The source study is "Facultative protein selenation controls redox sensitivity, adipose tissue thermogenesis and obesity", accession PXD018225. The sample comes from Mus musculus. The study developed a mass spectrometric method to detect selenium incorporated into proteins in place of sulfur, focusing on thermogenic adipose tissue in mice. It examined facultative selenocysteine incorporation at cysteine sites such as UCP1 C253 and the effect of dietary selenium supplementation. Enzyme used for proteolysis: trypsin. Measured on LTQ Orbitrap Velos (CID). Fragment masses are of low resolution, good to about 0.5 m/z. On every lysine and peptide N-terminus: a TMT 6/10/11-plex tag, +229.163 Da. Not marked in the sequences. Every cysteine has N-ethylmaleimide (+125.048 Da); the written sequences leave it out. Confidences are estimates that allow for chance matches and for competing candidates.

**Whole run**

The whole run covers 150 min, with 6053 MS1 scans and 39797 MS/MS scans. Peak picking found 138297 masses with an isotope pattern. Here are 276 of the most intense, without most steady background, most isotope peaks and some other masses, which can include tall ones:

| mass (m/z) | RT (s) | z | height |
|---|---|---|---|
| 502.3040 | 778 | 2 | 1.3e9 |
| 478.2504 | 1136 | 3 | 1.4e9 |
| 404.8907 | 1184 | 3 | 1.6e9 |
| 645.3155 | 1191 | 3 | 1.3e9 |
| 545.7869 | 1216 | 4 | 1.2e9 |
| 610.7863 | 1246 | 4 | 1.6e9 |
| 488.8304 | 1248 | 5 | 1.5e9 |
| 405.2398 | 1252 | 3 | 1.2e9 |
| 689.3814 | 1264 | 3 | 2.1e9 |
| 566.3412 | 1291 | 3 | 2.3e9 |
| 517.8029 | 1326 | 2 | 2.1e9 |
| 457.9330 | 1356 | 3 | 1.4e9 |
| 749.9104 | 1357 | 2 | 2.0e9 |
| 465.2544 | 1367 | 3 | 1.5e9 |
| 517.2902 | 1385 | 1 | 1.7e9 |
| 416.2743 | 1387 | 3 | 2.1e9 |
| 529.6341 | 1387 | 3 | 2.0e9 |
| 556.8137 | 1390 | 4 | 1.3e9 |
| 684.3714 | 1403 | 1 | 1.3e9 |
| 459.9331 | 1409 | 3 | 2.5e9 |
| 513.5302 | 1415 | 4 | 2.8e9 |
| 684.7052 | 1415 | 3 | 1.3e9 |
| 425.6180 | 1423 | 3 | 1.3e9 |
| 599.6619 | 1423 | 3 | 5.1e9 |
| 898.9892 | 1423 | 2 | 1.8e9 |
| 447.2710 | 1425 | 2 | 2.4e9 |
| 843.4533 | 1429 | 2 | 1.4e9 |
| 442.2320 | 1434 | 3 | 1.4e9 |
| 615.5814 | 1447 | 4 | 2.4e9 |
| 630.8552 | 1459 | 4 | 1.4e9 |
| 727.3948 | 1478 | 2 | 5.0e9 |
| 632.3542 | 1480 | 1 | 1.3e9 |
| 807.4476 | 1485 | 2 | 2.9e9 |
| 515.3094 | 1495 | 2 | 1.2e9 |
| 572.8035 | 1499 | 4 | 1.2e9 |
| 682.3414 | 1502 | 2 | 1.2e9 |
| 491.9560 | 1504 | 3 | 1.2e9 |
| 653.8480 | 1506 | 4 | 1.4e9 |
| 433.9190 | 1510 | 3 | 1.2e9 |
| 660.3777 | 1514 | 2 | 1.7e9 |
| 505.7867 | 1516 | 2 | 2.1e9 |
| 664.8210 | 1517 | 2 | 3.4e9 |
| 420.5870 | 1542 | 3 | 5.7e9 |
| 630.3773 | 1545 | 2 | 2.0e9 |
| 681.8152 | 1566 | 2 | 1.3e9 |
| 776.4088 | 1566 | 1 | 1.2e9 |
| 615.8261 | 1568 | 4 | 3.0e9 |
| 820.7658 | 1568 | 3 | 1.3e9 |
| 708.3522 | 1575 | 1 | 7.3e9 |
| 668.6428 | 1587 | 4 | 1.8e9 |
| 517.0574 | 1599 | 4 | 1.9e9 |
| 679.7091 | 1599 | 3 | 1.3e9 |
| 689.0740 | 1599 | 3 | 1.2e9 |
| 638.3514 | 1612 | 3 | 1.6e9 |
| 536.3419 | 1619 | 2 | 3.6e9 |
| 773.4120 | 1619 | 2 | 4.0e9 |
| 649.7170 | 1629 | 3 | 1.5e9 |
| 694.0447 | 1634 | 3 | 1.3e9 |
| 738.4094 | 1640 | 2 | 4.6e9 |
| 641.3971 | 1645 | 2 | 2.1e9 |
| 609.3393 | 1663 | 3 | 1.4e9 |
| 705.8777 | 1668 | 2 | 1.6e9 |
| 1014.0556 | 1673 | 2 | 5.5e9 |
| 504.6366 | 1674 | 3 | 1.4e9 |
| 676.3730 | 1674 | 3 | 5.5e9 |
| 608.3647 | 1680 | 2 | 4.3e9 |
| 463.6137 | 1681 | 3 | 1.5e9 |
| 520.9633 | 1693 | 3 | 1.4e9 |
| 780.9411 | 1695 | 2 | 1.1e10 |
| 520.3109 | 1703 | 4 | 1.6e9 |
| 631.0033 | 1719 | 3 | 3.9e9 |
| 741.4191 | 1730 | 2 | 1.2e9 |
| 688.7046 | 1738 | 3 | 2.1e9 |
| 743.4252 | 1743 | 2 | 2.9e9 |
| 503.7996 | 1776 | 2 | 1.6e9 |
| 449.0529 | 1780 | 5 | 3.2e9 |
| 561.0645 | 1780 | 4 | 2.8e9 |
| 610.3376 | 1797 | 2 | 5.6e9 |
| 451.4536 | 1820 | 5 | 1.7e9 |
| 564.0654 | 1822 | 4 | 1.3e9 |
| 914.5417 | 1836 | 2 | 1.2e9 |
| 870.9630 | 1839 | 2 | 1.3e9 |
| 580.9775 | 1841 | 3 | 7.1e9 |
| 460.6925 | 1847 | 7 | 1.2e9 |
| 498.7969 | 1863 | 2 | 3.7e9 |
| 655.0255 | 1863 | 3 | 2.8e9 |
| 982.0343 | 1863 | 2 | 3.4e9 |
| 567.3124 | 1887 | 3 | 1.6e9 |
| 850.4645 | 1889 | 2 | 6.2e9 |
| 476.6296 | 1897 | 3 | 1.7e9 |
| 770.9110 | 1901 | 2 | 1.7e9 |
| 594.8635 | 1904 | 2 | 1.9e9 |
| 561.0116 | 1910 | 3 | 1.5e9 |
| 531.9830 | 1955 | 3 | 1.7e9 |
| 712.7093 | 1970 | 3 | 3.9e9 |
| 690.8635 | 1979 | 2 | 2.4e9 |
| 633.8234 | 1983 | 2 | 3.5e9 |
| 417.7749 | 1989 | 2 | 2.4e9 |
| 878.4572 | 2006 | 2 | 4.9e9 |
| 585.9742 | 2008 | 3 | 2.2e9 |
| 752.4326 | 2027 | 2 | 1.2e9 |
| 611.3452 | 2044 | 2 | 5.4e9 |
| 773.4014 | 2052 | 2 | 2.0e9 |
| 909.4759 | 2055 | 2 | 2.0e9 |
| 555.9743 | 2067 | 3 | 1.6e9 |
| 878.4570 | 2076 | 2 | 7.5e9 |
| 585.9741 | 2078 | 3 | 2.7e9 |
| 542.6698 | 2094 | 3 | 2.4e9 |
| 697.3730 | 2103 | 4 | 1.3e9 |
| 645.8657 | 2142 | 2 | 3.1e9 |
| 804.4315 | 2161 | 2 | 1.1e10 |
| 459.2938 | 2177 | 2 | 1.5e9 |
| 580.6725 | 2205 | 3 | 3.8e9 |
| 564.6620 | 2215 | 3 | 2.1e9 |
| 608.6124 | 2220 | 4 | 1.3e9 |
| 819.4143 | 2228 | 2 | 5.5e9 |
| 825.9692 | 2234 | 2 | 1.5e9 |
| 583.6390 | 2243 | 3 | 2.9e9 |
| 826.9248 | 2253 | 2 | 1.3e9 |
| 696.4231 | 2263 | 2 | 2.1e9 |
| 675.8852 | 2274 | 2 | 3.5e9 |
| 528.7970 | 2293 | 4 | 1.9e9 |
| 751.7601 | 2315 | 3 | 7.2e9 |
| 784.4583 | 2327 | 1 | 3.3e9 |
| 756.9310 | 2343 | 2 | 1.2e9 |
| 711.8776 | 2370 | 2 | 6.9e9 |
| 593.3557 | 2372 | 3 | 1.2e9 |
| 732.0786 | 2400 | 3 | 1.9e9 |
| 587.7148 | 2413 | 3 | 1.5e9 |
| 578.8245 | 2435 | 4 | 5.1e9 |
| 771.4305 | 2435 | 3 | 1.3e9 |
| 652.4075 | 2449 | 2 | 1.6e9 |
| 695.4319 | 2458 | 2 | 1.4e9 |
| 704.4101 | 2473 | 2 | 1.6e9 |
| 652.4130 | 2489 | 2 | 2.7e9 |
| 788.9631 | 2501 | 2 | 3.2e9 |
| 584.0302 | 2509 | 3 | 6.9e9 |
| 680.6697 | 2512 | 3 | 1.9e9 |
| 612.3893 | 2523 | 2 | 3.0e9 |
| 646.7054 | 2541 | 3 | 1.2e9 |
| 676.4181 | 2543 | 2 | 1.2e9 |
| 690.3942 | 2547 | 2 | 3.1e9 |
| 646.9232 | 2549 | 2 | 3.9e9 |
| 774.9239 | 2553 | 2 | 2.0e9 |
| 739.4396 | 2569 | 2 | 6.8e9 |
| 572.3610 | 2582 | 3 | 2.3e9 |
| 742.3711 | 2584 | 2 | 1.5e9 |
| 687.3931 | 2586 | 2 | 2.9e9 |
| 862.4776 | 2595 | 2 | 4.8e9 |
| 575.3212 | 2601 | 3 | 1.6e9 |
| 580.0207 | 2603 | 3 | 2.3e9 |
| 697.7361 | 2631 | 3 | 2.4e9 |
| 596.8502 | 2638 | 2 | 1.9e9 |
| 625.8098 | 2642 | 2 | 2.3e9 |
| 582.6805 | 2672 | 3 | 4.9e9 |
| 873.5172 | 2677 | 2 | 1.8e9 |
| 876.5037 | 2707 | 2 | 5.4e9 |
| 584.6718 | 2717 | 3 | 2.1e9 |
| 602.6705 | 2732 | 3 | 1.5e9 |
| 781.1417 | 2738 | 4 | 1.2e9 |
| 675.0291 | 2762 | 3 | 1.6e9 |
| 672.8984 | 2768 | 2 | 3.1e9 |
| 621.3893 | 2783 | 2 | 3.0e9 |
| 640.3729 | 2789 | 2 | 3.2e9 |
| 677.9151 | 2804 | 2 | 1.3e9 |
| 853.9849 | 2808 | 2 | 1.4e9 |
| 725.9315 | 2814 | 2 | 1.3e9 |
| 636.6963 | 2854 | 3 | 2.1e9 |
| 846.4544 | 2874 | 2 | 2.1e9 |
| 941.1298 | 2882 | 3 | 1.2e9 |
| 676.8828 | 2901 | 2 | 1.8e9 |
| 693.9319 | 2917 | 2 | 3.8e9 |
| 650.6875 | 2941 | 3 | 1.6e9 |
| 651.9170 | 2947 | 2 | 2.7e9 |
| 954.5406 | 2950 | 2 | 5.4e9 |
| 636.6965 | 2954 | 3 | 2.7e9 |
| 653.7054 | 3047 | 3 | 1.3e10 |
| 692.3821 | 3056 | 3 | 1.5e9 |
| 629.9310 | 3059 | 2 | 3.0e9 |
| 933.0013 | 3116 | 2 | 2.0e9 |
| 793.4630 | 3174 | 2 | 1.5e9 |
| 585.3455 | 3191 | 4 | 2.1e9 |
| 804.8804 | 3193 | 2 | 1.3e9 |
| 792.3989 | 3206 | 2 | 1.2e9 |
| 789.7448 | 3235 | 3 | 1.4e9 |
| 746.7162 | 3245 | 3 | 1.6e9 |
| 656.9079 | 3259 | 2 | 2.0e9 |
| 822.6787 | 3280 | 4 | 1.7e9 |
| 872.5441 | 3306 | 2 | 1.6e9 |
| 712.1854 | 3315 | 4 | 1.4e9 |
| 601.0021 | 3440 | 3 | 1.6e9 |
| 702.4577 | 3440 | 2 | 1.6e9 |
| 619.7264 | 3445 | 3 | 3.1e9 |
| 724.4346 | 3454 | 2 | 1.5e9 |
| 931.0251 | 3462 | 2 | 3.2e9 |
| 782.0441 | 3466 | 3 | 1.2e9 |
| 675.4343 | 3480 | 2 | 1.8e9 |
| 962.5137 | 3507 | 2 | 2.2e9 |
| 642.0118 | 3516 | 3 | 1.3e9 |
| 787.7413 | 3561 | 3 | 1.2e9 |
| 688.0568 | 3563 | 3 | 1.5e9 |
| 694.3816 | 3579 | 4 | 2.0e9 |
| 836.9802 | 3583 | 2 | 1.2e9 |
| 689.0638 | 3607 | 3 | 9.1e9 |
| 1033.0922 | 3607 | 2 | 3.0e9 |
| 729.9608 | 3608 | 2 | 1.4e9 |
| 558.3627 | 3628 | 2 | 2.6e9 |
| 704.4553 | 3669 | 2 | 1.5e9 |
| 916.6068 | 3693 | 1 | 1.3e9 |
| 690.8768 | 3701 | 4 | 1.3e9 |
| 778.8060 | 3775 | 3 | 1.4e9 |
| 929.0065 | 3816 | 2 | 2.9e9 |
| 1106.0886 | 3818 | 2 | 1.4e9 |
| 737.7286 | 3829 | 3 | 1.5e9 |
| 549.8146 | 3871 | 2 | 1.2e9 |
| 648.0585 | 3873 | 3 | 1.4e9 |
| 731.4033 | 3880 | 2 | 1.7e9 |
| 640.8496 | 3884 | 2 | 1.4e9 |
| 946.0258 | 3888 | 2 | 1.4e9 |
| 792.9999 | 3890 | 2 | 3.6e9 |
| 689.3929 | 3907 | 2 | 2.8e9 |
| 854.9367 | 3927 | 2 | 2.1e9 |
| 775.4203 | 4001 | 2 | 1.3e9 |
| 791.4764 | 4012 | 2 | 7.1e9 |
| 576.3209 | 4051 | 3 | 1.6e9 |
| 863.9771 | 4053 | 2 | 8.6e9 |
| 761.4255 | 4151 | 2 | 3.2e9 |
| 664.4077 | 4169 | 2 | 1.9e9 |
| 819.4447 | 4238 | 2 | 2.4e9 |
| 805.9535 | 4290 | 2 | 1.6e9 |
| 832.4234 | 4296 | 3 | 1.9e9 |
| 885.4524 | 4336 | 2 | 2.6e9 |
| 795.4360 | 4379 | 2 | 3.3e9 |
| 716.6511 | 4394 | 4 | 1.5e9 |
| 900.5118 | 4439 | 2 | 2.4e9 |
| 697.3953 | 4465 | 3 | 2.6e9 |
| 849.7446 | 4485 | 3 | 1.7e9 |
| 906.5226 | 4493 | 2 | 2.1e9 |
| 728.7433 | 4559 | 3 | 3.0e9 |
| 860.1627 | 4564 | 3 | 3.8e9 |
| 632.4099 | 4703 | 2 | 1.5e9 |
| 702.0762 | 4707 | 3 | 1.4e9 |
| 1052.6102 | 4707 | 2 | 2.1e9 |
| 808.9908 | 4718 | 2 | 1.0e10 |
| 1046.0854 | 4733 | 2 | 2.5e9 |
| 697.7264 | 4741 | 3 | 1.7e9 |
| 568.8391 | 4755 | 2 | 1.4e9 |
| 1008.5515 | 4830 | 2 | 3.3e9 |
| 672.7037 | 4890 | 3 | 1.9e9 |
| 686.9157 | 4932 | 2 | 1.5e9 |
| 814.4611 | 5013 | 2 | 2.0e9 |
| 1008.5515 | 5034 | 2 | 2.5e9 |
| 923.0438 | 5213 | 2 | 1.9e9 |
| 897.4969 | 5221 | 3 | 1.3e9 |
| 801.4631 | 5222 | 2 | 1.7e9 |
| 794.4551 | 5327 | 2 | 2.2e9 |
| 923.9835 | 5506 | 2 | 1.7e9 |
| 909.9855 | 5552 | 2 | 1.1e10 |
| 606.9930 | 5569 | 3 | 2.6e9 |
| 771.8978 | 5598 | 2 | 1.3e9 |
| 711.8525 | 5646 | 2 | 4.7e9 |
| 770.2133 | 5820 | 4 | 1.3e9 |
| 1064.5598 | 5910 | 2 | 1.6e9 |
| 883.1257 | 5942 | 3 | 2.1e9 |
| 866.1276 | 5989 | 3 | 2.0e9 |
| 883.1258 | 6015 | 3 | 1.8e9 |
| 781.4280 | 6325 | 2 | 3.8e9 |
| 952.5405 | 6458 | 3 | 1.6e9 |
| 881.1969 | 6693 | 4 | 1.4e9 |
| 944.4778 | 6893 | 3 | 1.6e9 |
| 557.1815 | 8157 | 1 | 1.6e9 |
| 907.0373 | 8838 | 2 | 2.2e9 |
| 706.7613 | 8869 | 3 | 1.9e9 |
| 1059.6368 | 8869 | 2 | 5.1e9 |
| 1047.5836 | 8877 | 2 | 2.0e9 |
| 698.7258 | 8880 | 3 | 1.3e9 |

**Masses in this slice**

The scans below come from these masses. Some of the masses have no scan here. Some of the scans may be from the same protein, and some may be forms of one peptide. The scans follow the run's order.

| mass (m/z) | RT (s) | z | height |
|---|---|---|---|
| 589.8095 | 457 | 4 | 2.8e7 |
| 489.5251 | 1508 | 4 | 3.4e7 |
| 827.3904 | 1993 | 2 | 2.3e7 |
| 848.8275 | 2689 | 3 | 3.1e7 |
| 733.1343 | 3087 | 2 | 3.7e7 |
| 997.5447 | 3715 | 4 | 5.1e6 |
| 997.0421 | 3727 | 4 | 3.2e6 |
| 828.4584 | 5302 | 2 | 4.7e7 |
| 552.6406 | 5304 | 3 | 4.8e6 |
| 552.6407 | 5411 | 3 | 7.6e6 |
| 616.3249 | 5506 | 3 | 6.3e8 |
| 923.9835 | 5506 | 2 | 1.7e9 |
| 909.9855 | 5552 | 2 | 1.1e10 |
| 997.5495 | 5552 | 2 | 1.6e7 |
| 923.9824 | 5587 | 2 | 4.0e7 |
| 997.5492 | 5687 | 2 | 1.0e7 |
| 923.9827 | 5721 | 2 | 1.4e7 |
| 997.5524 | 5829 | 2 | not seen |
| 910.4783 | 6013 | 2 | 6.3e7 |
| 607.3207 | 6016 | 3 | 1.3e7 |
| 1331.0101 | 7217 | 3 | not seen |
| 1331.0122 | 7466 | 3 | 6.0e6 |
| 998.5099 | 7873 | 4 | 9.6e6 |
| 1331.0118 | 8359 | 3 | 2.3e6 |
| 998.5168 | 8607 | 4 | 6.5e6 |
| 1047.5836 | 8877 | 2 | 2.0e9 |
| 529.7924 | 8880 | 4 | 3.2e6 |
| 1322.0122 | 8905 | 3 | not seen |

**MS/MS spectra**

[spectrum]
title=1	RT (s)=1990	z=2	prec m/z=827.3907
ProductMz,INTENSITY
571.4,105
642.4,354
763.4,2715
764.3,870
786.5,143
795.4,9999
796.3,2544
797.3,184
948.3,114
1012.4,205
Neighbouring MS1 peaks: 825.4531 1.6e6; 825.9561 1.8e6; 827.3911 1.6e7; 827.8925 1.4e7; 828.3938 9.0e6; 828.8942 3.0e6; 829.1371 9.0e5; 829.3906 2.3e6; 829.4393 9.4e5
Match: CLAPM[Oxidation]MSEVM[Oxidation]R, outside chance or CLAPM[Oxidation]M[Oxidation]SEVMR, outside chance or CLAPMM[Oxidation]SEVM[Oxidation]R, outside chance
Source protein: Trifunctional enzyme subunit alpha, mitochondrial (Hadha, Q8BMS1), if the peptide is right
Ion assignments (best match): b2 571.4; b3 642.4; y8 1012.4

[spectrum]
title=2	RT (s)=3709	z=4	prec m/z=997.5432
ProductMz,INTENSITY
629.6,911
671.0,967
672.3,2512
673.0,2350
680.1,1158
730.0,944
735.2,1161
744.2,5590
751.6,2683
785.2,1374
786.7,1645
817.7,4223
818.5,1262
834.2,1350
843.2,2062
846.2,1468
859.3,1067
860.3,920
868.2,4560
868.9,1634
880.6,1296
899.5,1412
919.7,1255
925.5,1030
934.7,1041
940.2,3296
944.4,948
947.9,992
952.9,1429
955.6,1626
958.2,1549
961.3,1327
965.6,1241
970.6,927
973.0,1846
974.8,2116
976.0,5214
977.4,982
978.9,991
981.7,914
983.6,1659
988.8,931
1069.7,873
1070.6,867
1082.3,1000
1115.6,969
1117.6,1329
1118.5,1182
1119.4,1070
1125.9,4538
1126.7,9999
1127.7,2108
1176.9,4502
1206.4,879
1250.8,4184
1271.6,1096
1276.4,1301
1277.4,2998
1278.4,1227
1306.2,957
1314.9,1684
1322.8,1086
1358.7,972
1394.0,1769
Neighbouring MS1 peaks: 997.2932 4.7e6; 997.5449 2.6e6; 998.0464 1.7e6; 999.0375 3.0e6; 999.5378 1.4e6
Match: KYESAYGTQFTPCQLLLDHANNSSKK selected as M+2, probable
Source protein: Trifunctional enzyme subunit alpha, mitochondrial (Hadha, Q8BMS1)
Ion assignments: b7²⁺ 629.6; b8²⁺ 680.1; b9²⁺ 744.2; y10²⁺ 786.7; b10²⁺ 817.7; b11²⁺ 868.2; y15²⁺ 1125.9; y16²⁺ 1176.9; b8 1358.7

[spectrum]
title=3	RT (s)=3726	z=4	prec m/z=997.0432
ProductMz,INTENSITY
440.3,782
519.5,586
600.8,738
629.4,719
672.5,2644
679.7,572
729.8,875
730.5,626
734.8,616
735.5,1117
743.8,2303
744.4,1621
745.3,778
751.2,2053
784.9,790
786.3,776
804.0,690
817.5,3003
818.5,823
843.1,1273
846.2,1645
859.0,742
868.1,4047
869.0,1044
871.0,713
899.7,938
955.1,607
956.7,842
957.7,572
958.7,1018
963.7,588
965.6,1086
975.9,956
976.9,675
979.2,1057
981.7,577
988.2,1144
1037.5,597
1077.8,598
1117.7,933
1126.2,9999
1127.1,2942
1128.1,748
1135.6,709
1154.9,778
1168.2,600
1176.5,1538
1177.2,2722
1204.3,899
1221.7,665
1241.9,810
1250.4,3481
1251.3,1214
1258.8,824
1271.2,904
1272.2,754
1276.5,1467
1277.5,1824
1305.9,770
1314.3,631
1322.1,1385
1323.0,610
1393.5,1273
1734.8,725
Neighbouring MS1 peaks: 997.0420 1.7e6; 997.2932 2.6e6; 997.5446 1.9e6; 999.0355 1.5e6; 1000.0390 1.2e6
Match: KYESAYGTQFTPCQLLLDHANNSSKK, secure
Source protein: Trifunctional enzyme subunit alpha, mitochondrial (Hadha, Q8BMS1)
Ion assignments: b3²⁺ 440.3; b5²⁺ 519.5; b6²⁺ 600.8; b7²⁺ 629.4; y8²⁺ 672.5; y9²⁺ 729.8; b9²⁺ 743.8; y15³⁺ 751.2; y16³⁺ 784.9; b10²⁺ 817.5; y11²⁺ 843.1; b11²⁺ 868.1; y12²⁺ 899.7; y13²⁺ 963.7; b5 1037.5; y14²⁺ 1077.8; y6-H2O or y15-NH3²⁺ 1117.7; y15²⁺ 1126.2; y6 1135.6; y16²⁺ 1176.5; b25³⁺ 1204.3; y17²⁺ 1250.4; y18²⁺ 1314.3; b18²⁺ 1322.1; y20²⁺ 1393.5; b11 1734.8

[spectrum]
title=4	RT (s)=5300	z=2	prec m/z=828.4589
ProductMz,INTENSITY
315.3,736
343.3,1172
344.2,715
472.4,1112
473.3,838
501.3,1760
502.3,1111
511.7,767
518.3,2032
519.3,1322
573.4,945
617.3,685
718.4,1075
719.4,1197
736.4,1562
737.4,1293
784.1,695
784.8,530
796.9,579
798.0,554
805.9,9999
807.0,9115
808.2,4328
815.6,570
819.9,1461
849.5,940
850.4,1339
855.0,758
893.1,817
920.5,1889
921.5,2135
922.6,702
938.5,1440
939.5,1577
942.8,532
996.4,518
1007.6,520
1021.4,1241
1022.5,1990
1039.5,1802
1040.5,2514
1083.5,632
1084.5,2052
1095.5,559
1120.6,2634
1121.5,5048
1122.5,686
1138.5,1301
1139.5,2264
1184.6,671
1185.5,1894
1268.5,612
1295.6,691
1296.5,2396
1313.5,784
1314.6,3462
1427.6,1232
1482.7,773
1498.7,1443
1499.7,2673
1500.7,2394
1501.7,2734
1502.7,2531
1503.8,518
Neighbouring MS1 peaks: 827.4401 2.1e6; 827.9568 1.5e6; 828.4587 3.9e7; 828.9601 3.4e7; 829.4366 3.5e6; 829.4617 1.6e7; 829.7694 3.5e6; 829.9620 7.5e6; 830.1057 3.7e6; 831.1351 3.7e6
Match: LT[Formyl]TYAMTVPFVR, probable
Source protein: Trifunctional enzyme subunit alpha, mitochondrial (Hadha, Q8BMS1)
Ion assignments: a1 315.3; b1 343.3; b2 472.4; y4-NH3 501.3; y4 518.3; b3 573.4; y5 617.3; y6 or b4-H2O 718.4; b4-NH3 719.4; b4 736.4; y7 849.5; y8 or b6-H2O 920.5; b6 938.5; b7-H2O 1021.4; b7 1039.5; y9 1083.5; b8-H2O 1120.6; b8 1138.5; y10 1184.6; y11-H2O 1295.6; y11-NH3 1296.5; y11 1313.5

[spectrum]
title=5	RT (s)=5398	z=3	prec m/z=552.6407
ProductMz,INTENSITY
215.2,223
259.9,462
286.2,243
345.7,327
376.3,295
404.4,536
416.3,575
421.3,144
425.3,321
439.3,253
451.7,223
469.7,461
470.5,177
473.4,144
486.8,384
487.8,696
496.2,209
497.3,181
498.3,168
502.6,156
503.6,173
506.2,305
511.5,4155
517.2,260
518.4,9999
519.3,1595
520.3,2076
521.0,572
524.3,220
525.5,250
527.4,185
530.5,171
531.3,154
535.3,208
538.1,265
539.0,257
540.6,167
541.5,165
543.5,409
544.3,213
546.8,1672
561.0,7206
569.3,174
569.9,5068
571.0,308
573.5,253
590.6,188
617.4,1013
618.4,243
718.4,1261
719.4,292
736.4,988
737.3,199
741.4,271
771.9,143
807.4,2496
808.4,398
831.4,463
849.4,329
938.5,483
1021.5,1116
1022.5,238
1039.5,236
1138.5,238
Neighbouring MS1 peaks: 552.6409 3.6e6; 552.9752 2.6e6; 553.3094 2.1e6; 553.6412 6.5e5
Match: LTT[Formyl]YAMTVPFVR, uncertain or LT[Formyl]TYAMTVPFVR, uncertain
Source protein: Trifunctional enzyme subunit alpha, mitochondrial (Hadha, Q8BMS1)
Ion assignments (best match): y3 421.3; y7²⁺ 425.3; b6²⁺ 469.7; b7-H2O²⁺ 511.5; y4 518.4; y4 13C 519.3; b7²⁺ 520.3; precursor-H2O³⁺ 546.8; b8-H2O²⁺ 561.0; b8²⁺ 569.9; b3 573.5; y5 617.4; y6 718.4; y6 13C 719.4; b4 736.4; b4 13C 737.3; b11²⁺ 741.4; b5 807.4; b5 13C 808.4; y7 849.4; b6 938.5; b7-H2O 1021.5; b7-H2O 13C 1022.5; b7 1039.5; b8 1138.5

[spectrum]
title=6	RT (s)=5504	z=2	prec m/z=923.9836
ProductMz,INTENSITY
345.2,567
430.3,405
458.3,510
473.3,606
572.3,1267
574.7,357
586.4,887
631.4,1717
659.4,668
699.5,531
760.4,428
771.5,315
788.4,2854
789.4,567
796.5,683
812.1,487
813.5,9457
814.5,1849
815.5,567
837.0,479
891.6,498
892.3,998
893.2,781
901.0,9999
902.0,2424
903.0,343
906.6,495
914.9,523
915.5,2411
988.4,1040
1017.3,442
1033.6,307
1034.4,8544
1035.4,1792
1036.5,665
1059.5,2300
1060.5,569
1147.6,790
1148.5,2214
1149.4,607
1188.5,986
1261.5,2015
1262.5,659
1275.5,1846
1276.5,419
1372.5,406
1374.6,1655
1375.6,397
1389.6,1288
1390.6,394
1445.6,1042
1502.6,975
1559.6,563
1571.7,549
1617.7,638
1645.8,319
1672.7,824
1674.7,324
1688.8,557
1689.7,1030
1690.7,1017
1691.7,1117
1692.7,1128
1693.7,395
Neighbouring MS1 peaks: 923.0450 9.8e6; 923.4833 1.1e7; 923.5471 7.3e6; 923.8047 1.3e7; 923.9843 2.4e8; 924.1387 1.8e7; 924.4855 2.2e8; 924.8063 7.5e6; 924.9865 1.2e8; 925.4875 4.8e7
Match: S[Formyl]LNSEMDNILANLR, probable
Source protein: Trifunctional enzyme subunit alpha, mitochondrial (Hadha, Q8BMS1)
Ion assignments: b1 345.2; a2 430.3; b2 458.3; y4 473.3; b3 572.3; y5 586.4; a4 631.4; b4 659.4; y6 699.5; a5 760.4; b5 788.4; b5 13C 789.4; y7-NH3 796.5; y7 813.5; y7 13C 814.5; precursor-H2O²⁺ 914.9; b7-NH3 1017.3; b7 1034.4; b7 13C 1035.4; y9 1059.5; y9 13C 1060.5; b8 1148.5; b8 13C 1149.4; y10 1188.5; b9 1261.5; b9 13C 1262.5; y11 1275.5; y11 13C 1276.5; y12-NH3 1372.5; b10 1374.6; b10 13C 1375.6; y12 1389.6; y12 13C 1390.6; b11 1445.6; y13 1502.6; b12 1559.6; b13 1672.7

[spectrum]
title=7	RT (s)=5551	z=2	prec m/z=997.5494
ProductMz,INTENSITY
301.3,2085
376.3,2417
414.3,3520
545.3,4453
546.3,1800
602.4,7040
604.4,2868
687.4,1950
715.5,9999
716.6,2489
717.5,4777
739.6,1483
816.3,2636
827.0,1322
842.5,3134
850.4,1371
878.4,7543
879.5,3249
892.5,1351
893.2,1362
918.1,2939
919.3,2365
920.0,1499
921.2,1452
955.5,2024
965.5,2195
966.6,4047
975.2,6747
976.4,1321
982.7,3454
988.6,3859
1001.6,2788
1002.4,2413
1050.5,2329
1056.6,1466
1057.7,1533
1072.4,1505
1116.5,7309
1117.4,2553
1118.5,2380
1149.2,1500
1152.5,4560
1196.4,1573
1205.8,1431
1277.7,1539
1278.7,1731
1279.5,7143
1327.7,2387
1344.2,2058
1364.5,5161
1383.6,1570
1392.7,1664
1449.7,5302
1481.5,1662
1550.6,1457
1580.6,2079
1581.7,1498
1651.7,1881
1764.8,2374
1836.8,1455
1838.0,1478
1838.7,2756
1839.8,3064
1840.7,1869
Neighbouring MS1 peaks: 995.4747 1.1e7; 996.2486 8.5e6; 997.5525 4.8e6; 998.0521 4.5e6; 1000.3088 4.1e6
Match: ALMGLYN[Deamidated]GQVLCK, probable
Source protein: Trifunctional enzyme subunit alpha, mitochondrial (Hadha, Q8BMS1)
Ion assignments: b1 301.3; y1 376.3; b2 414.3; b3 545.3; b3 13C 546.3; b4 602.4; y2 604.4; a5 687.4; b5 715.5; b5 13C 716.6; y3 717.5; y4 816.3; b6 878.4; b6 13C 879.5; a7 965.5; precursor-H2O²⁺ 988.6; y6 1001.6; b8 1050.5; y7 1116.5; y7 13C 1117.4; b10 1277.7; y8 1279.5; y9 1392.7; y10 1449.7; y11 1580.6; y11 13C 1581.7

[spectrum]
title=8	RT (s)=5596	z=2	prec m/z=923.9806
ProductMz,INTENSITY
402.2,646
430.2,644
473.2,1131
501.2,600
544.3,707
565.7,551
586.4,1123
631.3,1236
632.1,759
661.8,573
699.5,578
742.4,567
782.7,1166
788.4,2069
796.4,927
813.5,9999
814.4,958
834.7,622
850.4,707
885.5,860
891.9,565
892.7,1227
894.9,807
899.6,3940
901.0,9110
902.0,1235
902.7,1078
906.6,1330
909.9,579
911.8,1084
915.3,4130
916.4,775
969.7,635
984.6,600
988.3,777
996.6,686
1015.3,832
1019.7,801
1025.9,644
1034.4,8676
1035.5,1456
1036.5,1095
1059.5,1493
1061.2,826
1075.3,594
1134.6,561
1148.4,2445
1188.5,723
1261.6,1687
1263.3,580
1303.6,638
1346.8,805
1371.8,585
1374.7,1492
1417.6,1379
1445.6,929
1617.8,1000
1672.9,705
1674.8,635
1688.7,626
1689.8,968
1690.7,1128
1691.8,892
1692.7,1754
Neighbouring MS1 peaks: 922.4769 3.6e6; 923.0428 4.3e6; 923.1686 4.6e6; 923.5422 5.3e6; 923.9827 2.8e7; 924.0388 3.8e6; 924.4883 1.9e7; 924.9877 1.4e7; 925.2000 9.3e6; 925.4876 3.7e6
The same precursor as scan 6, but 2 min later. A modification may sit on another residue here, which would move the fragments between the two sites. Recurring here: that scan's b11, b13, y4, y5, y6, y7, y9 and y10.
Match: SLNS[Formyl]EMDNILANLR, probable
Source protein: Trifunctional enzyme subunit alpha, mitochondrial (Hadha, Q8BMS1)
Ion assignments: b2 430.2; y4 473.2; b3 544.3; y5 586.4; a4 631.3; y6 699.5; b5 788.4; y7-NH3 796.4; y7 813.5; y7 13C 814.4; precursor-H2O²⁺ 915.3; b7 1034.4; b7 13C 1035.5; y9 1059.5; b8 1148.4; y10 1188.5; b9 1261.6; y11 1303.6; b10 1374.7; y12 1417.6; b11 1445.6; b13 1672.9

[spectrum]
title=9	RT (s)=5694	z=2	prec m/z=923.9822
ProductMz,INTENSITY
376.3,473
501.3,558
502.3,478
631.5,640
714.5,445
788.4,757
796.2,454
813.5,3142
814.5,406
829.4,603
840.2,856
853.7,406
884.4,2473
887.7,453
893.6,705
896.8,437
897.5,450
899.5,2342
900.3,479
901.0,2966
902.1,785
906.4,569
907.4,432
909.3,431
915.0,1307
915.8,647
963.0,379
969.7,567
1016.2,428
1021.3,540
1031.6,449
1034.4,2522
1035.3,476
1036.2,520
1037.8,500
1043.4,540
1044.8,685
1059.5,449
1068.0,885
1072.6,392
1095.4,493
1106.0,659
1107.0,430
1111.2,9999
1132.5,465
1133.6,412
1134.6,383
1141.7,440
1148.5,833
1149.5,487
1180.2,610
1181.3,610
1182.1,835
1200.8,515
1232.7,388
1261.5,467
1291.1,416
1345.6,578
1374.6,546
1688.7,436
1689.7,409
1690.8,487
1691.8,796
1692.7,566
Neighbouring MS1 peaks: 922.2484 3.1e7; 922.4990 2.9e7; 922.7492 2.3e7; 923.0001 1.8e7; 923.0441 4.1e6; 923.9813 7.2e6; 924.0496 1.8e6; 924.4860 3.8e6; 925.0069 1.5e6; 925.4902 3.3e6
Match: SLNS[Formyl]EMDNILANLR, outside chance or S[Formyl]LNSEMDNILANLR, outside chance
Source protein: Trifunctional enzyme subunit alpha, mitochondrial (Hadha, Q8BMS1), if the peptide is right
Ion assignments (best match): a4 631.5; b5 788.4; y7 813.5; y7 13C 814.5; precursor-H2O²⁺ 915.0; b7 1034.4; b7 13C 1035.3; y9 1059.5; b8 1148.5; b8 13C 1149.5; b9 1261.5; b10 1374.6

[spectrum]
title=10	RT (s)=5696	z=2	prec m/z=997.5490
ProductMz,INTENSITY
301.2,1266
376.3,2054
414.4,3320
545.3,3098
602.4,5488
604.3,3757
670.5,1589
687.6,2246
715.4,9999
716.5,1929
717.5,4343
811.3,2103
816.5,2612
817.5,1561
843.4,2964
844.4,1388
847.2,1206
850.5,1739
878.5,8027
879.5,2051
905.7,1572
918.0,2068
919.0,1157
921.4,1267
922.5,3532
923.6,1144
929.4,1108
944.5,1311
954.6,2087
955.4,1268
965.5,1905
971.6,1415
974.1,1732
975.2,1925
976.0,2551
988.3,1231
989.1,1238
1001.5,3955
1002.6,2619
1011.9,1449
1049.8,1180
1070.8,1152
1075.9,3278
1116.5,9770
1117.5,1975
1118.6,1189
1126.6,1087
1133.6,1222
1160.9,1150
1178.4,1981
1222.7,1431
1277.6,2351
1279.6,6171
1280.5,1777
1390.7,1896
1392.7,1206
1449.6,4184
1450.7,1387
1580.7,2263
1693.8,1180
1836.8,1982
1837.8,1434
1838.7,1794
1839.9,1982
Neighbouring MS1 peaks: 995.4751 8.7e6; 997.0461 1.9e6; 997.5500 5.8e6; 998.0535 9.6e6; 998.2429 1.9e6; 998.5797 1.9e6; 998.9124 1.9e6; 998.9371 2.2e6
The same precursor as scan 7, but 2 min later. The peaks in common include scan 7's y3, y4, y6, y7, y8, y9, y10 and y11.
Match: ALMGLYN[Deamidated]GQVLCK, probable or ALMGLYNGQ[Deamidated]VLCK, outside chance
Source protein: Trifunctional enzyme subunit alpha, mitochondrial (Hadha, Q8BMS1)
Ion assignments (best match): b1 301.2; y1 376.3; b2 414.4; b3 545.3; b4 602.4; y2 604.3; a5 687.6; b5 715.4; b5 13C 716.5; y3 717.5; y4 816.5; y4 13C 817.5; a6 850.5; b6 878.5; b6 13C 879.5; y5 944.5; a7 965.5; precursor-H2O²⁺ 988.3; y6 1001.5; y6 13C 1002.6; y7 1116.5; y7 13C 1117.5; b9 1178.4; b10 1277.6; y8 1279.6; y8 13C 1280.5; b11 1390.7; y9 1392.7; y10 1449.6; y10 13C 1450.7; y11 1580.7; y12 1693.8

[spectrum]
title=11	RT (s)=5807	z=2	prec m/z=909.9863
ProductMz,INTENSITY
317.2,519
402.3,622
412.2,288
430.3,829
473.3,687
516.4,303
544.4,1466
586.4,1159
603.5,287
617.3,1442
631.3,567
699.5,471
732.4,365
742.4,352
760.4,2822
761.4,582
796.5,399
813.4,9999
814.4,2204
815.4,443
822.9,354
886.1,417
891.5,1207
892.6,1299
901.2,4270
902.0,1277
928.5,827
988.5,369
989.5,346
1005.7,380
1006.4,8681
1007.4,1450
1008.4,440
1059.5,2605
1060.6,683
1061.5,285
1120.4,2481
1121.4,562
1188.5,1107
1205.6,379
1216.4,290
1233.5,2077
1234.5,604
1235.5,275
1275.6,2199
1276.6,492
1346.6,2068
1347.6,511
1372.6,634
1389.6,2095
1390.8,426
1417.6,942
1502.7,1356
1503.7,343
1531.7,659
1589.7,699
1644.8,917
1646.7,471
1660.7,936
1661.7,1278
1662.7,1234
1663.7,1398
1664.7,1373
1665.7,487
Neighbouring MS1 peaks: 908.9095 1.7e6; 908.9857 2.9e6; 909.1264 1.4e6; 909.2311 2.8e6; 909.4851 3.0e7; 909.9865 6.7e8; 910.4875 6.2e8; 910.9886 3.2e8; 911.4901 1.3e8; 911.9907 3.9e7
Relative to scan 8, the neutral mass is about 27.99 Da lighter. Recurring here: that scan's b2, b3, y4, y5, y6, y7, y9 and y10. Moved by the same mass: scan 8's b5 to 760.4, b7 to 1006.4, b8 to 1120.4, b9 to 1233.5, b10 to 1346.6.
Match: SLNSEMDNILANLR, secure
Source protein: Trifunctional enzyme subunit alpha, mitochondrial (Hadha, Q8BMS1)
Ion assignments: b1 317.2; b2-H2O 412.2; b2 430.3; y4 473.3; a3 516.4; b3 544.4; y5 586.4; b4 631.3; y6 699.5; a5 732.4; b5-H2O 742.4; b5 760.4; b5 13C 761.4; y7-NH3 796.5; y7 813.4; y7 13C 814.4; b6 891.5; precursor-H2O²⁺ 901.2; y8 928.5; b7-H2O 988.5; b7 1006.4; b7 13C 1007.4; y9 1059.5; y9 13C 1060.6; b8 1120.4; b8 13C 1121.4; y10 1188.5; b9 1233.5; b9 13C 1234.5; y11 1275.6; y11 13C 1276.6; b10 1346.6; b10 13C 1347.6; y12-NH3 1372.6; y12 1389.6; b11 1417.6; y13 1502.7; b12 1531.7; b13 1644.8

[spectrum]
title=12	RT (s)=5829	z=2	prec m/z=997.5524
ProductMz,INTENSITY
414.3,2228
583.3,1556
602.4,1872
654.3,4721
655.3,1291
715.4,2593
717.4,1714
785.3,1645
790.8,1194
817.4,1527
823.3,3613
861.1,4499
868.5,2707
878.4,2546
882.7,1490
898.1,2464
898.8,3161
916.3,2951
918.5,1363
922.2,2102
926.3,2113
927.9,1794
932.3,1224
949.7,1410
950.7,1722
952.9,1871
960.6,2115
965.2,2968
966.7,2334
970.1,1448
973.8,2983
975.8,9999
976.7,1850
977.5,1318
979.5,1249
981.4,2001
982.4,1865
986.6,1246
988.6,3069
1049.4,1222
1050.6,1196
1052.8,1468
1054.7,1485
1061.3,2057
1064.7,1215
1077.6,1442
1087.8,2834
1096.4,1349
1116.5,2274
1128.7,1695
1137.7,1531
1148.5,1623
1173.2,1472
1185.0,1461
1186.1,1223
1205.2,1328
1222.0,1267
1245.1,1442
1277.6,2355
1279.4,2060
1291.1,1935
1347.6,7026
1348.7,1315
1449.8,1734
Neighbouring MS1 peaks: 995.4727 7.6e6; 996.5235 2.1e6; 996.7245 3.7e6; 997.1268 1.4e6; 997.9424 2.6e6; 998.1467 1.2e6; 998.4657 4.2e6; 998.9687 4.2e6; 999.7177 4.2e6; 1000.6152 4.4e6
Same precursor as scan 7, but 5 min later. The peaks in common include that scan's b5, b6, b8, b10, y3, y7, y8 and y10.
Match: ALMGLYN[Deamidated]GQVLCK, probable
Source protein: Trifunctional enzyme subunit alpha, mitochondrial (Hadha, Q8BMS1)
Ion assignments: b2 414.3; b4 602.4; b5 715.4; y3 717.4; b6 878.4; precursor-H2O²⁺ 988.6; b8 1050.6; y7 1116.5; b10 1277.6; y8 1279.4; y10 1449.8

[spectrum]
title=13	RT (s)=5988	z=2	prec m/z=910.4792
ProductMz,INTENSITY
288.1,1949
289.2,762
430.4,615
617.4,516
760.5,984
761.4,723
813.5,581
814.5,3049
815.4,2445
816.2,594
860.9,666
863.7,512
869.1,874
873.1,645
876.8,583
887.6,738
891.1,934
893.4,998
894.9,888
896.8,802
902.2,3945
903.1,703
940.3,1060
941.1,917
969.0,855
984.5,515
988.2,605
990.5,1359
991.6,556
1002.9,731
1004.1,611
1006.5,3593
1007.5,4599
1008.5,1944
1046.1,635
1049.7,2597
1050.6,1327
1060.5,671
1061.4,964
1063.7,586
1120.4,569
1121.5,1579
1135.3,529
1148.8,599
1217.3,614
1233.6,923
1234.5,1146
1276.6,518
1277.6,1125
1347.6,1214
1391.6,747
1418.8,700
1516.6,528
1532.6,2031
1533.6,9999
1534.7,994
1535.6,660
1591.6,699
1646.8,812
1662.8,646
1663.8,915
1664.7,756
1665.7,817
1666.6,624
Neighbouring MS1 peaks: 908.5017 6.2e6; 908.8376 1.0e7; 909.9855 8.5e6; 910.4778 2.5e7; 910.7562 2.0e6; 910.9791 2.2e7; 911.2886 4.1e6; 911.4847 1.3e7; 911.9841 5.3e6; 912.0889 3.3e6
Relative to scan 11, this peptide measures about 0.99 Da heavier. The peaks in common include scan 11's b2, b5, b6 and b7.
Match: SLNSEMDN[Deamidated]ILANLR, probable
Source protein: Trifunctional enzyme subunit alpha, mitochondrial (Hadha, Q8BMS1)
Ion assignments: y2 288.1; b2 430.4; b5 760.5; y7 814.5; b6 891.1; b7-H2O 988.2; b7 1006.5; y9 1060.5; b8 1121.5; b9 1234.5; y11 1276.6; b10 1347.6; b11 1418.8; b12 1532.6

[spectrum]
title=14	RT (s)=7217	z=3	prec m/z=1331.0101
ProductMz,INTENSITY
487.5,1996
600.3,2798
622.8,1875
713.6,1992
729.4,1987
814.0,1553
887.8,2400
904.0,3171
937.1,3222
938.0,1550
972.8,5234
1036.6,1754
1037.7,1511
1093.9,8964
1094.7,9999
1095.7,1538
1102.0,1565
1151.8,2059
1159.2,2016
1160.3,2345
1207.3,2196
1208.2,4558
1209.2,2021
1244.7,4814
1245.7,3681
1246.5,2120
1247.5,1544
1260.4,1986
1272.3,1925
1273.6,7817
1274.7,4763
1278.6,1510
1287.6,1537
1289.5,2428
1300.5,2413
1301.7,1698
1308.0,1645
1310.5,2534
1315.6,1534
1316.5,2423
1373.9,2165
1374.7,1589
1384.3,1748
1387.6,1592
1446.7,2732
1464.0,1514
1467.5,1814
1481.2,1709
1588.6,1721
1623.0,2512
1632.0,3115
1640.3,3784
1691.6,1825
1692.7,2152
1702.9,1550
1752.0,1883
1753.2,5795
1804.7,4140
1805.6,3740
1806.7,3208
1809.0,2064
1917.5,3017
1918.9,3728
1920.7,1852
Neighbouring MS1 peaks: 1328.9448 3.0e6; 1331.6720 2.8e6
Match: SAVLISSKPGCFVAGADINMLSSCTTPQEAT[Formyl]R, favoured
Source protein: Trifunctional enzyme subunit alpha, mitochondrial (Hadha, Q8BMS1), if the peptide is right
Ion assignments: b4 600.3; b8²⁺ 622.8; b5 713.6; y6 729.4; b11²⁺ 814.0; b13²⁺ 937.1; b14²⁺ 972.8; b16²⁺ 1036.6; b17²⁺ or y27³⁺ 1093.9; y9 1159.2; b19²⁺ 1208.2; b8 1244.7; b8 13C 1245.7; b20²⁺ 1273.6; y11-NH3 or y23-H2O²⁺ 1316.5; y24²⁺ 1373.9; y12 1446.7; b26²⁺ 1632.0; y14 1691.6; y14 13C 1692.7; y29²⁺ 1753.2; y15 1804.7; y15 13C 1805.6; b29²⁺ 1809.0

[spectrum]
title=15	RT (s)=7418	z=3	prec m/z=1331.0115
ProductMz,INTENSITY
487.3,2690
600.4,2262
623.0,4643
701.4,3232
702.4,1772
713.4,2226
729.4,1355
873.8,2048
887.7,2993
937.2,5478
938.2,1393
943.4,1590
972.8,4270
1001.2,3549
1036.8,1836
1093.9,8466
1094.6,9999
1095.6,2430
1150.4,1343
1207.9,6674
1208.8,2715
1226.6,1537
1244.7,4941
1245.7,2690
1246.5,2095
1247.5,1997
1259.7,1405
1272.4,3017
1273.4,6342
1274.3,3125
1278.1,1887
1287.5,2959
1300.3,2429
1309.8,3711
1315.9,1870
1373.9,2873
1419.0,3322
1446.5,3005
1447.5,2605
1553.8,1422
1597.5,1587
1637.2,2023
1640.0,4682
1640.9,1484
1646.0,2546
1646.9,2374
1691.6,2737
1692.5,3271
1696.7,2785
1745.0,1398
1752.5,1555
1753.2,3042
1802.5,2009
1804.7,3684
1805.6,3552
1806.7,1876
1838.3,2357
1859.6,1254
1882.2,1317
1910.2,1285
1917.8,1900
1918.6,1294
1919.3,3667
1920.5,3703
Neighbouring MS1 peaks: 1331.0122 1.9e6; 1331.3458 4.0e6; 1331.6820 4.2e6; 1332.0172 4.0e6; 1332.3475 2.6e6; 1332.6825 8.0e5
Match: SAVLISSKPGCFVAGADINMLSS[Formyl]CTTPQEATR, outside chance or SAVLISSKPGCFVAGADINMLSSCTT[Formyl]PQEATR, outside chance or SAVLISSKPGCFVAGADINMLSSCT[Formyl]TPQEATR, outside chance or SAVLISSKPGCFVAGADINMLSSCTTPQEAT[Formyl]R, outside chance
Source protein: Trifunctional enzyme subunit alpha, mitochondrial (Hadha, Q8BMS1)
Ion assignments (best match): b3 487.3; b4 600.4; b8²⁺ 623.0; y6 701.4; y6 13C 702.4; b5 713.4; b12²⁺ or b7 887.7; b13²⁺ 937.2; b14²⁺ 972.8; b15²⁺ 1001.2; b16²⁺ 1036.8; b17²⁺ 1094.6; b18²⁺ 1150.4; b19²⁺ 1207.9; b8-H2O 1226.6; b8 1244.7; b8 13C 1245.7; b20²⁺ 1273.4; y12 1446.5; y12 13C 1447.5; b26-NH3²⁺ or b26-H2O²⁺ 1637.2; y27²⁺ 1640.0; b26²⁺ 1646.0; y14 1691.6; y14 13C 1692.5; y28²⁺ 1696.7; y29²⁺ 1753.2; y30²⁺ 1802.5; y15 1804.7; y15 13C 1805.6; y31²⁺ 1838.3

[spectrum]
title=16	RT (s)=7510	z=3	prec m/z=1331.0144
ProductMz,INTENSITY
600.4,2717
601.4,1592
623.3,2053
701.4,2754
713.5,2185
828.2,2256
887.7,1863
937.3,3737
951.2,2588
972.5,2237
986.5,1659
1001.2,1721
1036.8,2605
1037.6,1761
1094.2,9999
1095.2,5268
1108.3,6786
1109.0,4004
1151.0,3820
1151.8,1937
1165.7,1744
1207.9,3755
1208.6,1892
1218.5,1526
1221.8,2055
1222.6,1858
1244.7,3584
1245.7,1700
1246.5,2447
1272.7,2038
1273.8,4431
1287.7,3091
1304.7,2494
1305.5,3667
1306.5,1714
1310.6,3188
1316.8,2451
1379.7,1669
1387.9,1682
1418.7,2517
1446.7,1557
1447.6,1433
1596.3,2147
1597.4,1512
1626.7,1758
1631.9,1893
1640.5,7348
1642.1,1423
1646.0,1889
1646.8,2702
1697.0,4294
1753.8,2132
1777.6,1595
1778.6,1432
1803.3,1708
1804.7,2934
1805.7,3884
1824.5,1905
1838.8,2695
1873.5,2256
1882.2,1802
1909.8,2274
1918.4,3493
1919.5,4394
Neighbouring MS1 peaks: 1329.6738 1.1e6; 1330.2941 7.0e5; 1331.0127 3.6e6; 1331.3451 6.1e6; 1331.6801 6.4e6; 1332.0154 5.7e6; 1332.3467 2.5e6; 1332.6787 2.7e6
Match: SAVLISSKPGCFVAGADINMLSS[Formyl]CTTPQEATR, outside chance or SAVLISSKPGCFVAGADINMLS[Formyl]SCTTPQEATR, outside chance or SAVLISSKPGCFVAGADINMLSSCT[Formyl]TPQEATR, outside chance or SAVLISSKPGCFVAGADINMLSSCTT[Formyl]PQEATR, outside chance
Source protein: Trifunctional enzyme subunit alpha, mitochondrial (Hadha, Q8BMS1), if the peptide is right
Ion assignments (best match): b4 600.4; y6 701.4; b5 713.5; b12²⁺ 887.7; b13²⁺ 937.3; b14²⁺ 972.5; b15²⁺ 1001.2; b16²⁺ 1036.8; b17²⁺ 1094.2; b18²⁺ 1151.0; b19²⁺ 1207.9; b8 1244.7; b8 13C 1245.7; y10 1246.5; y12 1446.7; y12 13C 1447.6; y26²⁺ 1596.3; b11 1626.7; b26²⁺ 1646.0; y15 1804.7; y15 13C 1805.7

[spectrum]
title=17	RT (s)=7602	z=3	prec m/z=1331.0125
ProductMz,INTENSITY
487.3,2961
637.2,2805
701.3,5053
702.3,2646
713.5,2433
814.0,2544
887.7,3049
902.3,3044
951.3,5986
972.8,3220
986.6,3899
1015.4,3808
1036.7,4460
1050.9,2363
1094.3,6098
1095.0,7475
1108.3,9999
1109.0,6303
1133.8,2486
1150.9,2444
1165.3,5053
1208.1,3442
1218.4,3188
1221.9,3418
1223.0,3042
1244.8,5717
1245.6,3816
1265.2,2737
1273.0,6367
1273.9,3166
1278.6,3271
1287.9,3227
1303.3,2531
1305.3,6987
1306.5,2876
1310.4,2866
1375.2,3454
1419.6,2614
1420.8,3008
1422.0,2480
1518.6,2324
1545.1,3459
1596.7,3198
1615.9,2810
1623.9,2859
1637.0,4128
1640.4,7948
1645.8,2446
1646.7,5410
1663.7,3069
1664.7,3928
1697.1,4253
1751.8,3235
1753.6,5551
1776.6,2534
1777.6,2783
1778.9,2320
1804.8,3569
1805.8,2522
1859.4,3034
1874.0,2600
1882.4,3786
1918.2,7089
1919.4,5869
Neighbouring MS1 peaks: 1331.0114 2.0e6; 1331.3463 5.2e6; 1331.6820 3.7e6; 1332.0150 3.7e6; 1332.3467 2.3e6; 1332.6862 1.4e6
Match: SAVLISS[Formyl]KPGCFVAGADINMLSSCTTPQEATR, outside chance or SAVLIS[Formyl]SKPGCFVAGADINMLSSCTTPQEATR, outside chance
Source protein: Trifunctional enzyme subunit alpha, mitochondrial (Hadha, Q8BMS1), if the peptide is right
Ion assignments (best match): b3 487.3; b8²⁺ 637.2; y6 701.3; y6 13C 702.3; b5 713.5; b13²⁺ 951.3; b14²⁺ 986.6; b15²⁺ 1015.4; b16²⁺ 1050.9; b17²⁺ 1108.3; y10 1218.4; b19²⁺ 1221.9; y11 1305.3; b24²⁺ 1545.1; y26²⁺ 1596.7; b26²⁺ 1645.8; y14 1663.7; y14 13C 1664.7; y15 1776.6; y15 13C 1777.6

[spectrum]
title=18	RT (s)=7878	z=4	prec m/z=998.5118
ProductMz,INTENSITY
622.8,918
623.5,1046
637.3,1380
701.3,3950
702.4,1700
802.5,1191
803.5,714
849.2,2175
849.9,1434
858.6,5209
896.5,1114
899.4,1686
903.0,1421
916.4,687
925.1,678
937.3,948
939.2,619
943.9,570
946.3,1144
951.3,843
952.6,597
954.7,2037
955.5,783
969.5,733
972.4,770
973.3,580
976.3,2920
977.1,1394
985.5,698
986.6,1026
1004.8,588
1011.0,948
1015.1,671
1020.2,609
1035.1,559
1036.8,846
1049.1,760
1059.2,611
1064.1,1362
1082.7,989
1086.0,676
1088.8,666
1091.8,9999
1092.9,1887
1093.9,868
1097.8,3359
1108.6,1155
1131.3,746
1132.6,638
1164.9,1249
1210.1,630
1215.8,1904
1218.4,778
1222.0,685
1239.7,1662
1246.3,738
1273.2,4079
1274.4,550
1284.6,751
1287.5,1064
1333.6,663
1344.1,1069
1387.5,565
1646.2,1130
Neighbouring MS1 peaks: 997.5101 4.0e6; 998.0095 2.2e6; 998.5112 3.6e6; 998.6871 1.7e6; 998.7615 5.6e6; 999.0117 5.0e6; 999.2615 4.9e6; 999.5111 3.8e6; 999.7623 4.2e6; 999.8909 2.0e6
Match: SAVLISSKPGCFVAGADINMLS[Formyl]SCTTPQEATR, outside chance or SAVLISSKPGCFVAGADINMLSS[Formyl]CTTPQEATR, outside chance or S[Formyl]AVLISSKPGCFVAGADINMLSSCTTPQEATR, outside chance or SAVLISS[Formyl]KPGCFVAGADINMLSSCTTPQEATR, outside chance
Source protein: Trifunctional enzyme subunit alpha, mitochondrial (Hadha, Q8BMS1), if the peptide is right
Ion assignments (best match): b8²⁺ 622.8; y6 701.3; y6 13C 702.4; y7 802.5; y7 13C 803.5; y15²⁺ 903.0; b13²⁺ 937.3; y16-H2O²⁺ 951.3; b16²⁺ 1036.8; y10 1218.4; b20²⁺ 1273.2; y11 1333.6; b22²⁺ 1387.5; b26²⁺ 1646.2

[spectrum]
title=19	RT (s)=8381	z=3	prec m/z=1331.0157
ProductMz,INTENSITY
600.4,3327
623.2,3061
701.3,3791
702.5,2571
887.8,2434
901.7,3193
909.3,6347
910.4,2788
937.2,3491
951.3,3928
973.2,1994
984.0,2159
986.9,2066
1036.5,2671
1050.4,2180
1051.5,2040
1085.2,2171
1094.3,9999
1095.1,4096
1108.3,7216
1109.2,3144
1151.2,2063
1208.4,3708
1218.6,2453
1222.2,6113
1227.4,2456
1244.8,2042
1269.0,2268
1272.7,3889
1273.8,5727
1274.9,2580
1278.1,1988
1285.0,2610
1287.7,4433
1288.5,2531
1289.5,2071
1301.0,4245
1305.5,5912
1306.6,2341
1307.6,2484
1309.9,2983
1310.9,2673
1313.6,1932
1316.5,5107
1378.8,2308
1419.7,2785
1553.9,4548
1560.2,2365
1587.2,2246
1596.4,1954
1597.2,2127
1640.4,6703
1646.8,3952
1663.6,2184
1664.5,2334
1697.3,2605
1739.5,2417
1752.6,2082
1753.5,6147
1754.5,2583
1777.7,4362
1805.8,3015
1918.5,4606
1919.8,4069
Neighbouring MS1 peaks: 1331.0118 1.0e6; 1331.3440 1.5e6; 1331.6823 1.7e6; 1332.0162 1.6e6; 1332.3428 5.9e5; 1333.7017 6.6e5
Match: no confident match

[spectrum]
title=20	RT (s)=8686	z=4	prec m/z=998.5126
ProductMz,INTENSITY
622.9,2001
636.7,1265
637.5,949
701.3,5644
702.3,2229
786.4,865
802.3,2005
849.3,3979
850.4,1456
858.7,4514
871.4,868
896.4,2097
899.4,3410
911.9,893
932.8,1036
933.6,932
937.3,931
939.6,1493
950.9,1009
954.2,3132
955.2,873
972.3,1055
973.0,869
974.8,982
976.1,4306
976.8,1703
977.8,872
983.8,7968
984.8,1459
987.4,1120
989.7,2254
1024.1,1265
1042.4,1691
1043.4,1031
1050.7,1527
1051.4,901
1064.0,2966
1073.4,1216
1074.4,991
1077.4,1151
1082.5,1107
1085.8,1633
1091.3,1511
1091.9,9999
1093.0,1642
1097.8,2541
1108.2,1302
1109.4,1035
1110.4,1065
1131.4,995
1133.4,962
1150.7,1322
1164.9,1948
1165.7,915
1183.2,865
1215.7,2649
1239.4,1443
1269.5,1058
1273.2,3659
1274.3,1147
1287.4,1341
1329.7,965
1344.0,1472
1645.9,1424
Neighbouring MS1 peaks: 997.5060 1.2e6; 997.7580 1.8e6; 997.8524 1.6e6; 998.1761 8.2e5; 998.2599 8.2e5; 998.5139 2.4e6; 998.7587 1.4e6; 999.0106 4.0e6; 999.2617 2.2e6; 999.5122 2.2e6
Match: unassigned

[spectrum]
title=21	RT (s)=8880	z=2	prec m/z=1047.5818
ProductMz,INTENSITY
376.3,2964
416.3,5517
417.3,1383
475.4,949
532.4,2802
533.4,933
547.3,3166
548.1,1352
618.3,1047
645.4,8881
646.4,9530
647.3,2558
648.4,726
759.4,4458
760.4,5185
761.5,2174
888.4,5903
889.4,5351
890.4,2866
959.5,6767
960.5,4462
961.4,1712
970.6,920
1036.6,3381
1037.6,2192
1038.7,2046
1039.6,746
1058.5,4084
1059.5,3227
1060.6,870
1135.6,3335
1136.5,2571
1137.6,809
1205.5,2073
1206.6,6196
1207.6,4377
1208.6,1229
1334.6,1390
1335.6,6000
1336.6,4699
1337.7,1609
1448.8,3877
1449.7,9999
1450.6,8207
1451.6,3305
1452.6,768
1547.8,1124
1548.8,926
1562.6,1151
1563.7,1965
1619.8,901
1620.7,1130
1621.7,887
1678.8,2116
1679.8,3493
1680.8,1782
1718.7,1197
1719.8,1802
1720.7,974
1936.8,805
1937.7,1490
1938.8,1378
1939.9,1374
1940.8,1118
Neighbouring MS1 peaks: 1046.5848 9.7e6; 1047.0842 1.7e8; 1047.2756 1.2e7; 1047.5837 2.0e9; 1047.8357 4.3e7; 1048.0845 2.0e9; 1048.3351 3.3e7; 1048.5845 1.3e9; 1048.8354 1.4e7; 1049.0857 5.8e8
Match: ADMVIEAVFEDLGVK, secure
Source protein: Trifunctional enzyme subunit alpha, mitochondrial (Hadha, Q8BMS1)
Ion assignments: y1 376.3; b2 416.3; b2 13C 417.3; y2 475.4; y3 532.4; y3 13C 533.4; b3 547.3; b3 13C 548.1; a4 618.3; y4 645.4; b4 646.4; b4 13C 647.3; b5 759.4; y5 760.4; y5 13C 761.5; b6 888.4; b7 959.5; b7 13C 960.5; y7 1036.6; y7 13C 1037.6; b8 1058.5; b8 13C 1059.5; y8 1135.6; y8 13C 1136.5; b9 1205.5; y9 1206.6; y9 13C 1207.6; b10 1334.6; y10 1335.6; y10 13C 1336.6; y11 1448.8; b11 1449.7; b11 13C 1450.6; y12 1547.8; y12 13C 1548.8; b12 1562.6; b13 1619.8; b13 13C 1620.7; y13 1678.8; b14 1718.7

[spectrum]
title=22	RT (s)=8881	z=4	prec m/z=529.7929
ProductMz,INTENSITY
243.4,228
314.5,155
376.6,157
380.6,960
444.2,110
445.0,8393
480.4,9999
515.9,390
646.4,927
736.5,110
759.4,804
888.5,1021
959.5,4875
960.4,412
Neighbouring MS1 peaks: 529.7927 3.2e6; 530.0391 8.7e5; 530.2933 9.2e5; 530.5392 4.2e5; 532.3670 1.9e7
Match: ADMVIEAVFEDLGVK with a sodium ion in place of a proton (+21.982 Da) (unlocalised), uncertain
Source protein: Trifunctional enzyme subunit alpha, mitochondrial (Hadha, Q8BMS1), if the peptide is right
Ion assignments: y5²⁺ or b5²⁺ 380.6; b6²⁺ 445.0; b7²⁺ 480.4; b4 646.4; b5 759.4; b6 888.5; b7 959.5; b7 13C 960.4

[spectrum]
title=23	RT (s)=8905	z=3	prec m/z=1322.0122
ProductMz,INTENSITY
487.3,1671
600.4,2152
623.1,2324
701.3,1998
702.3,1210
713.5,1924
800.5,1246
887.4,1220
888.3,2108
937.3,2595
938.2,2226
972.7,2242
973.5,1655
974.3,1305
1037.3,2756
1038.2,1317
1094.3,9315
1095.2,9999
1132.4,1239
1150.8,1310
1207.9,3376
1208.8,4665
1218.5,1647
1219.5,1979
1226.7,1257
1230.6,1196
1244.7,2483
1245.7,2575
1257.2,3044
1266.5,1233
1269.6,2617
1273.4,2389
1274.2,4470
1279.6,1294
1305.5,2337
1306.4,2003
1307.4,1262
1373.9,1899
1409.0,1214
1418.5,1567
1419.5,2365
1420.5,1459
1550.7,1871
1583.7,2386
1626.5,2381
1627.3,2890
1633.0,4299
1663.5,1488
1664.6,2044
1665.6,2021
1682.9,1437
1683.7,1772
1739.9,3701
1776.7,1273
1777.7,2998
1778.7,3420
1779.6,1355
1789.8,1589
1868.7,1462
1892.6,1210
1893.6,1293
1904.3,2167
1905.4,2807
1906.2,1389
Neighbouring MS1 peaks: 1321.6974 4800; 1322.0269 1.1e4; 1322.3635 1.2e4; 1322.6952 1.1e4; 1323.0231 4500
Match: SAVLISSKPGCFVAGADINMLSSCTTPQEATR selected as M+1, uncertain or SAVLISSKPGCFVAGADINMLSSCTTPQ[Deamidated]EATR, outside chance or SAVLISSKPGCFVAGADIN[Deamidated]MLSSCTTPQEATR, outside chance
Source protein: Trifunctional enzyme subunit alpha, mitochondrial (Hadha, Q8BMS1)
Ion assignments (best match): b3 487.3; b4 600.4; b8²⁺ 623.1; y6 701.3; b5 713.5; b6 800.5; b7 or b12²⁺ 887.4; b13²⁺ or y16-H2O²⁺ 937.3; b14²⁺ 972.7; b17²⁺ 1094.3; y20²⁺ 1095.2; b18²⁺ 1150.8; b19²⁺ 1207.9; y10 1218.5; b8-H2O 1226.7; b8 1244.7; b20²⁺ 1273.4; y22-H2O²⁺ 1274.2; y11 1305.5; y11 13C 1306.4; y12 1418.5; y14 1663.5; y15 1776.7

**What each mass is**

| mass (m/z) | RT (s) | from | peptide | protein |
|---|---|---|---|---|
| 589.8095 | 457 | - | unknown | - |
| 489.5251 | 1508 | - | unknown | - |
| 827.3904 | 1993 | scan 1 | CLAPM[Oxidation]MSEVM[Oxidation]R (only a guess) | Hadha, if the peptide is right |
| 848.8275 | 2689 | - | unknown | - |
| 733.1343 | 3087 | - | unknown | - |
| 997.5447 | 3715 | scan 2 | KYESAYGTQFTPCQLLLDHANNSSKK selected as M+2 | Hadha |
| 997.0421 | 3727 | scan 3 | KYESAYGTQFTPCQLLLDHANNSSKK | Hadha |
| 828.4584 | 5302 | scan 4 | LT[Formyl]TYAMTVPFVR | Hadha |
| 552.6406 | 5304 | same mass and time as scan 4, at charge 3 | LT[Formyl]TYAMTVPFVR | Hadha |
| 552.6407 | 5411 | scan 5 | LTT[Formyl]YAMTVPFVR (site uncertain) | Hadha |
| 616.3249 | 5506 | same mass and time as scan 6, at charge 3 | S[Formyl]LNSEMDNILANLR | Hadha |
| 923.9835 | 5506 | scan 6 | S[Formyl]LNSEMDNILANLR | Hadha |
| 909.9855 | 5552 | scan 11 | SLNSEMDNILANLR | Hadha |
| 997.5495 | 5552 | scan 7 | ALMGLYN[Deamidated]GQVLCK | Hadha |
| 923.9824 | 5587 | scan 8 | SLNS[Formyl]EMDNILANLR | Hadha |
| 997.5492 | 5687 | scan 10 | ALMGLYN[Deamidated]GQVLCK (site uncertain) | Hadha |
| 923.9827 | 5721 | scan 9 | SLNS[Formyl]EMDNILANLR (only a guess) | Hadha, if the peptide is right |
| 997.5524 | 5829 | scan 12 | ALMGLYN[Deamidated]GQVLCK | Hadha |
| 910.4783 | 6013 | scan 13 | SLNSEMDN[Deamidated]ILANLR | Hadha |
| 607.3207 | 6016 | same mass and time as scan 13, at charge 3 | SLNSEMDN[Deamidated]ILANLR | Hadha |
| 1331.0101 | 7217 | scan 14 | SAVLISSKPGCFVAGADINMLSSCTTPQEAT[Formyl]R (uncertain) | Hadha, if the peptide is right |
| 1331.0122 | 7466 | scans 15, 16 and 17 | SAVLISSKPGCFVAGADINMLSS[Formyl]CTTPQEATR (site uncertain) | Hadha |
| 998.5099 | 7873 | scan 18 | SAVLISSKPGCFVAGADINMLS[Formyl]SCTTPQEATR (only a guess) | Hadha, if the peptide is right |
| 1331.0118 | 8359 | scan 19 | unknown | - |
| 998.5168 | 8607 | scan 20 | unknown | - |
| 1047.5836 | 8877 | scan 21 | ADMVIEAVFEDLGVK | Hadha |
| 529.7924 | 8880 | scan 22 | ADMVIEAVFEDLGVK + a sodium ion in place of a proton (+21.982 Da) (site open) (only a guess) | Hadha, if the peptide is right |
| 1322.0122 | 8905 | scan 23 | SAVLISSKPGCFVAGADINMLSSCTTPQEATR selected as M+1 (modification uncertain) | Hadha |

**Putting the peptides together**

- Scans 2, 3, 4, 5, 6, 7, 8, 10, 11, 12, 13, 15, 21 and 23: 6 peptides of Trifunctional enzyme subunit alpha, mitochondrial (Hadha, Q8BMS1). These scans cover residues 87-118, 268-279, 338-350, 441-455, 647-660 and 735-760 of its 763 residues. Scans 1, 9, 14, 16, 17, 18 and 22 may belong here too.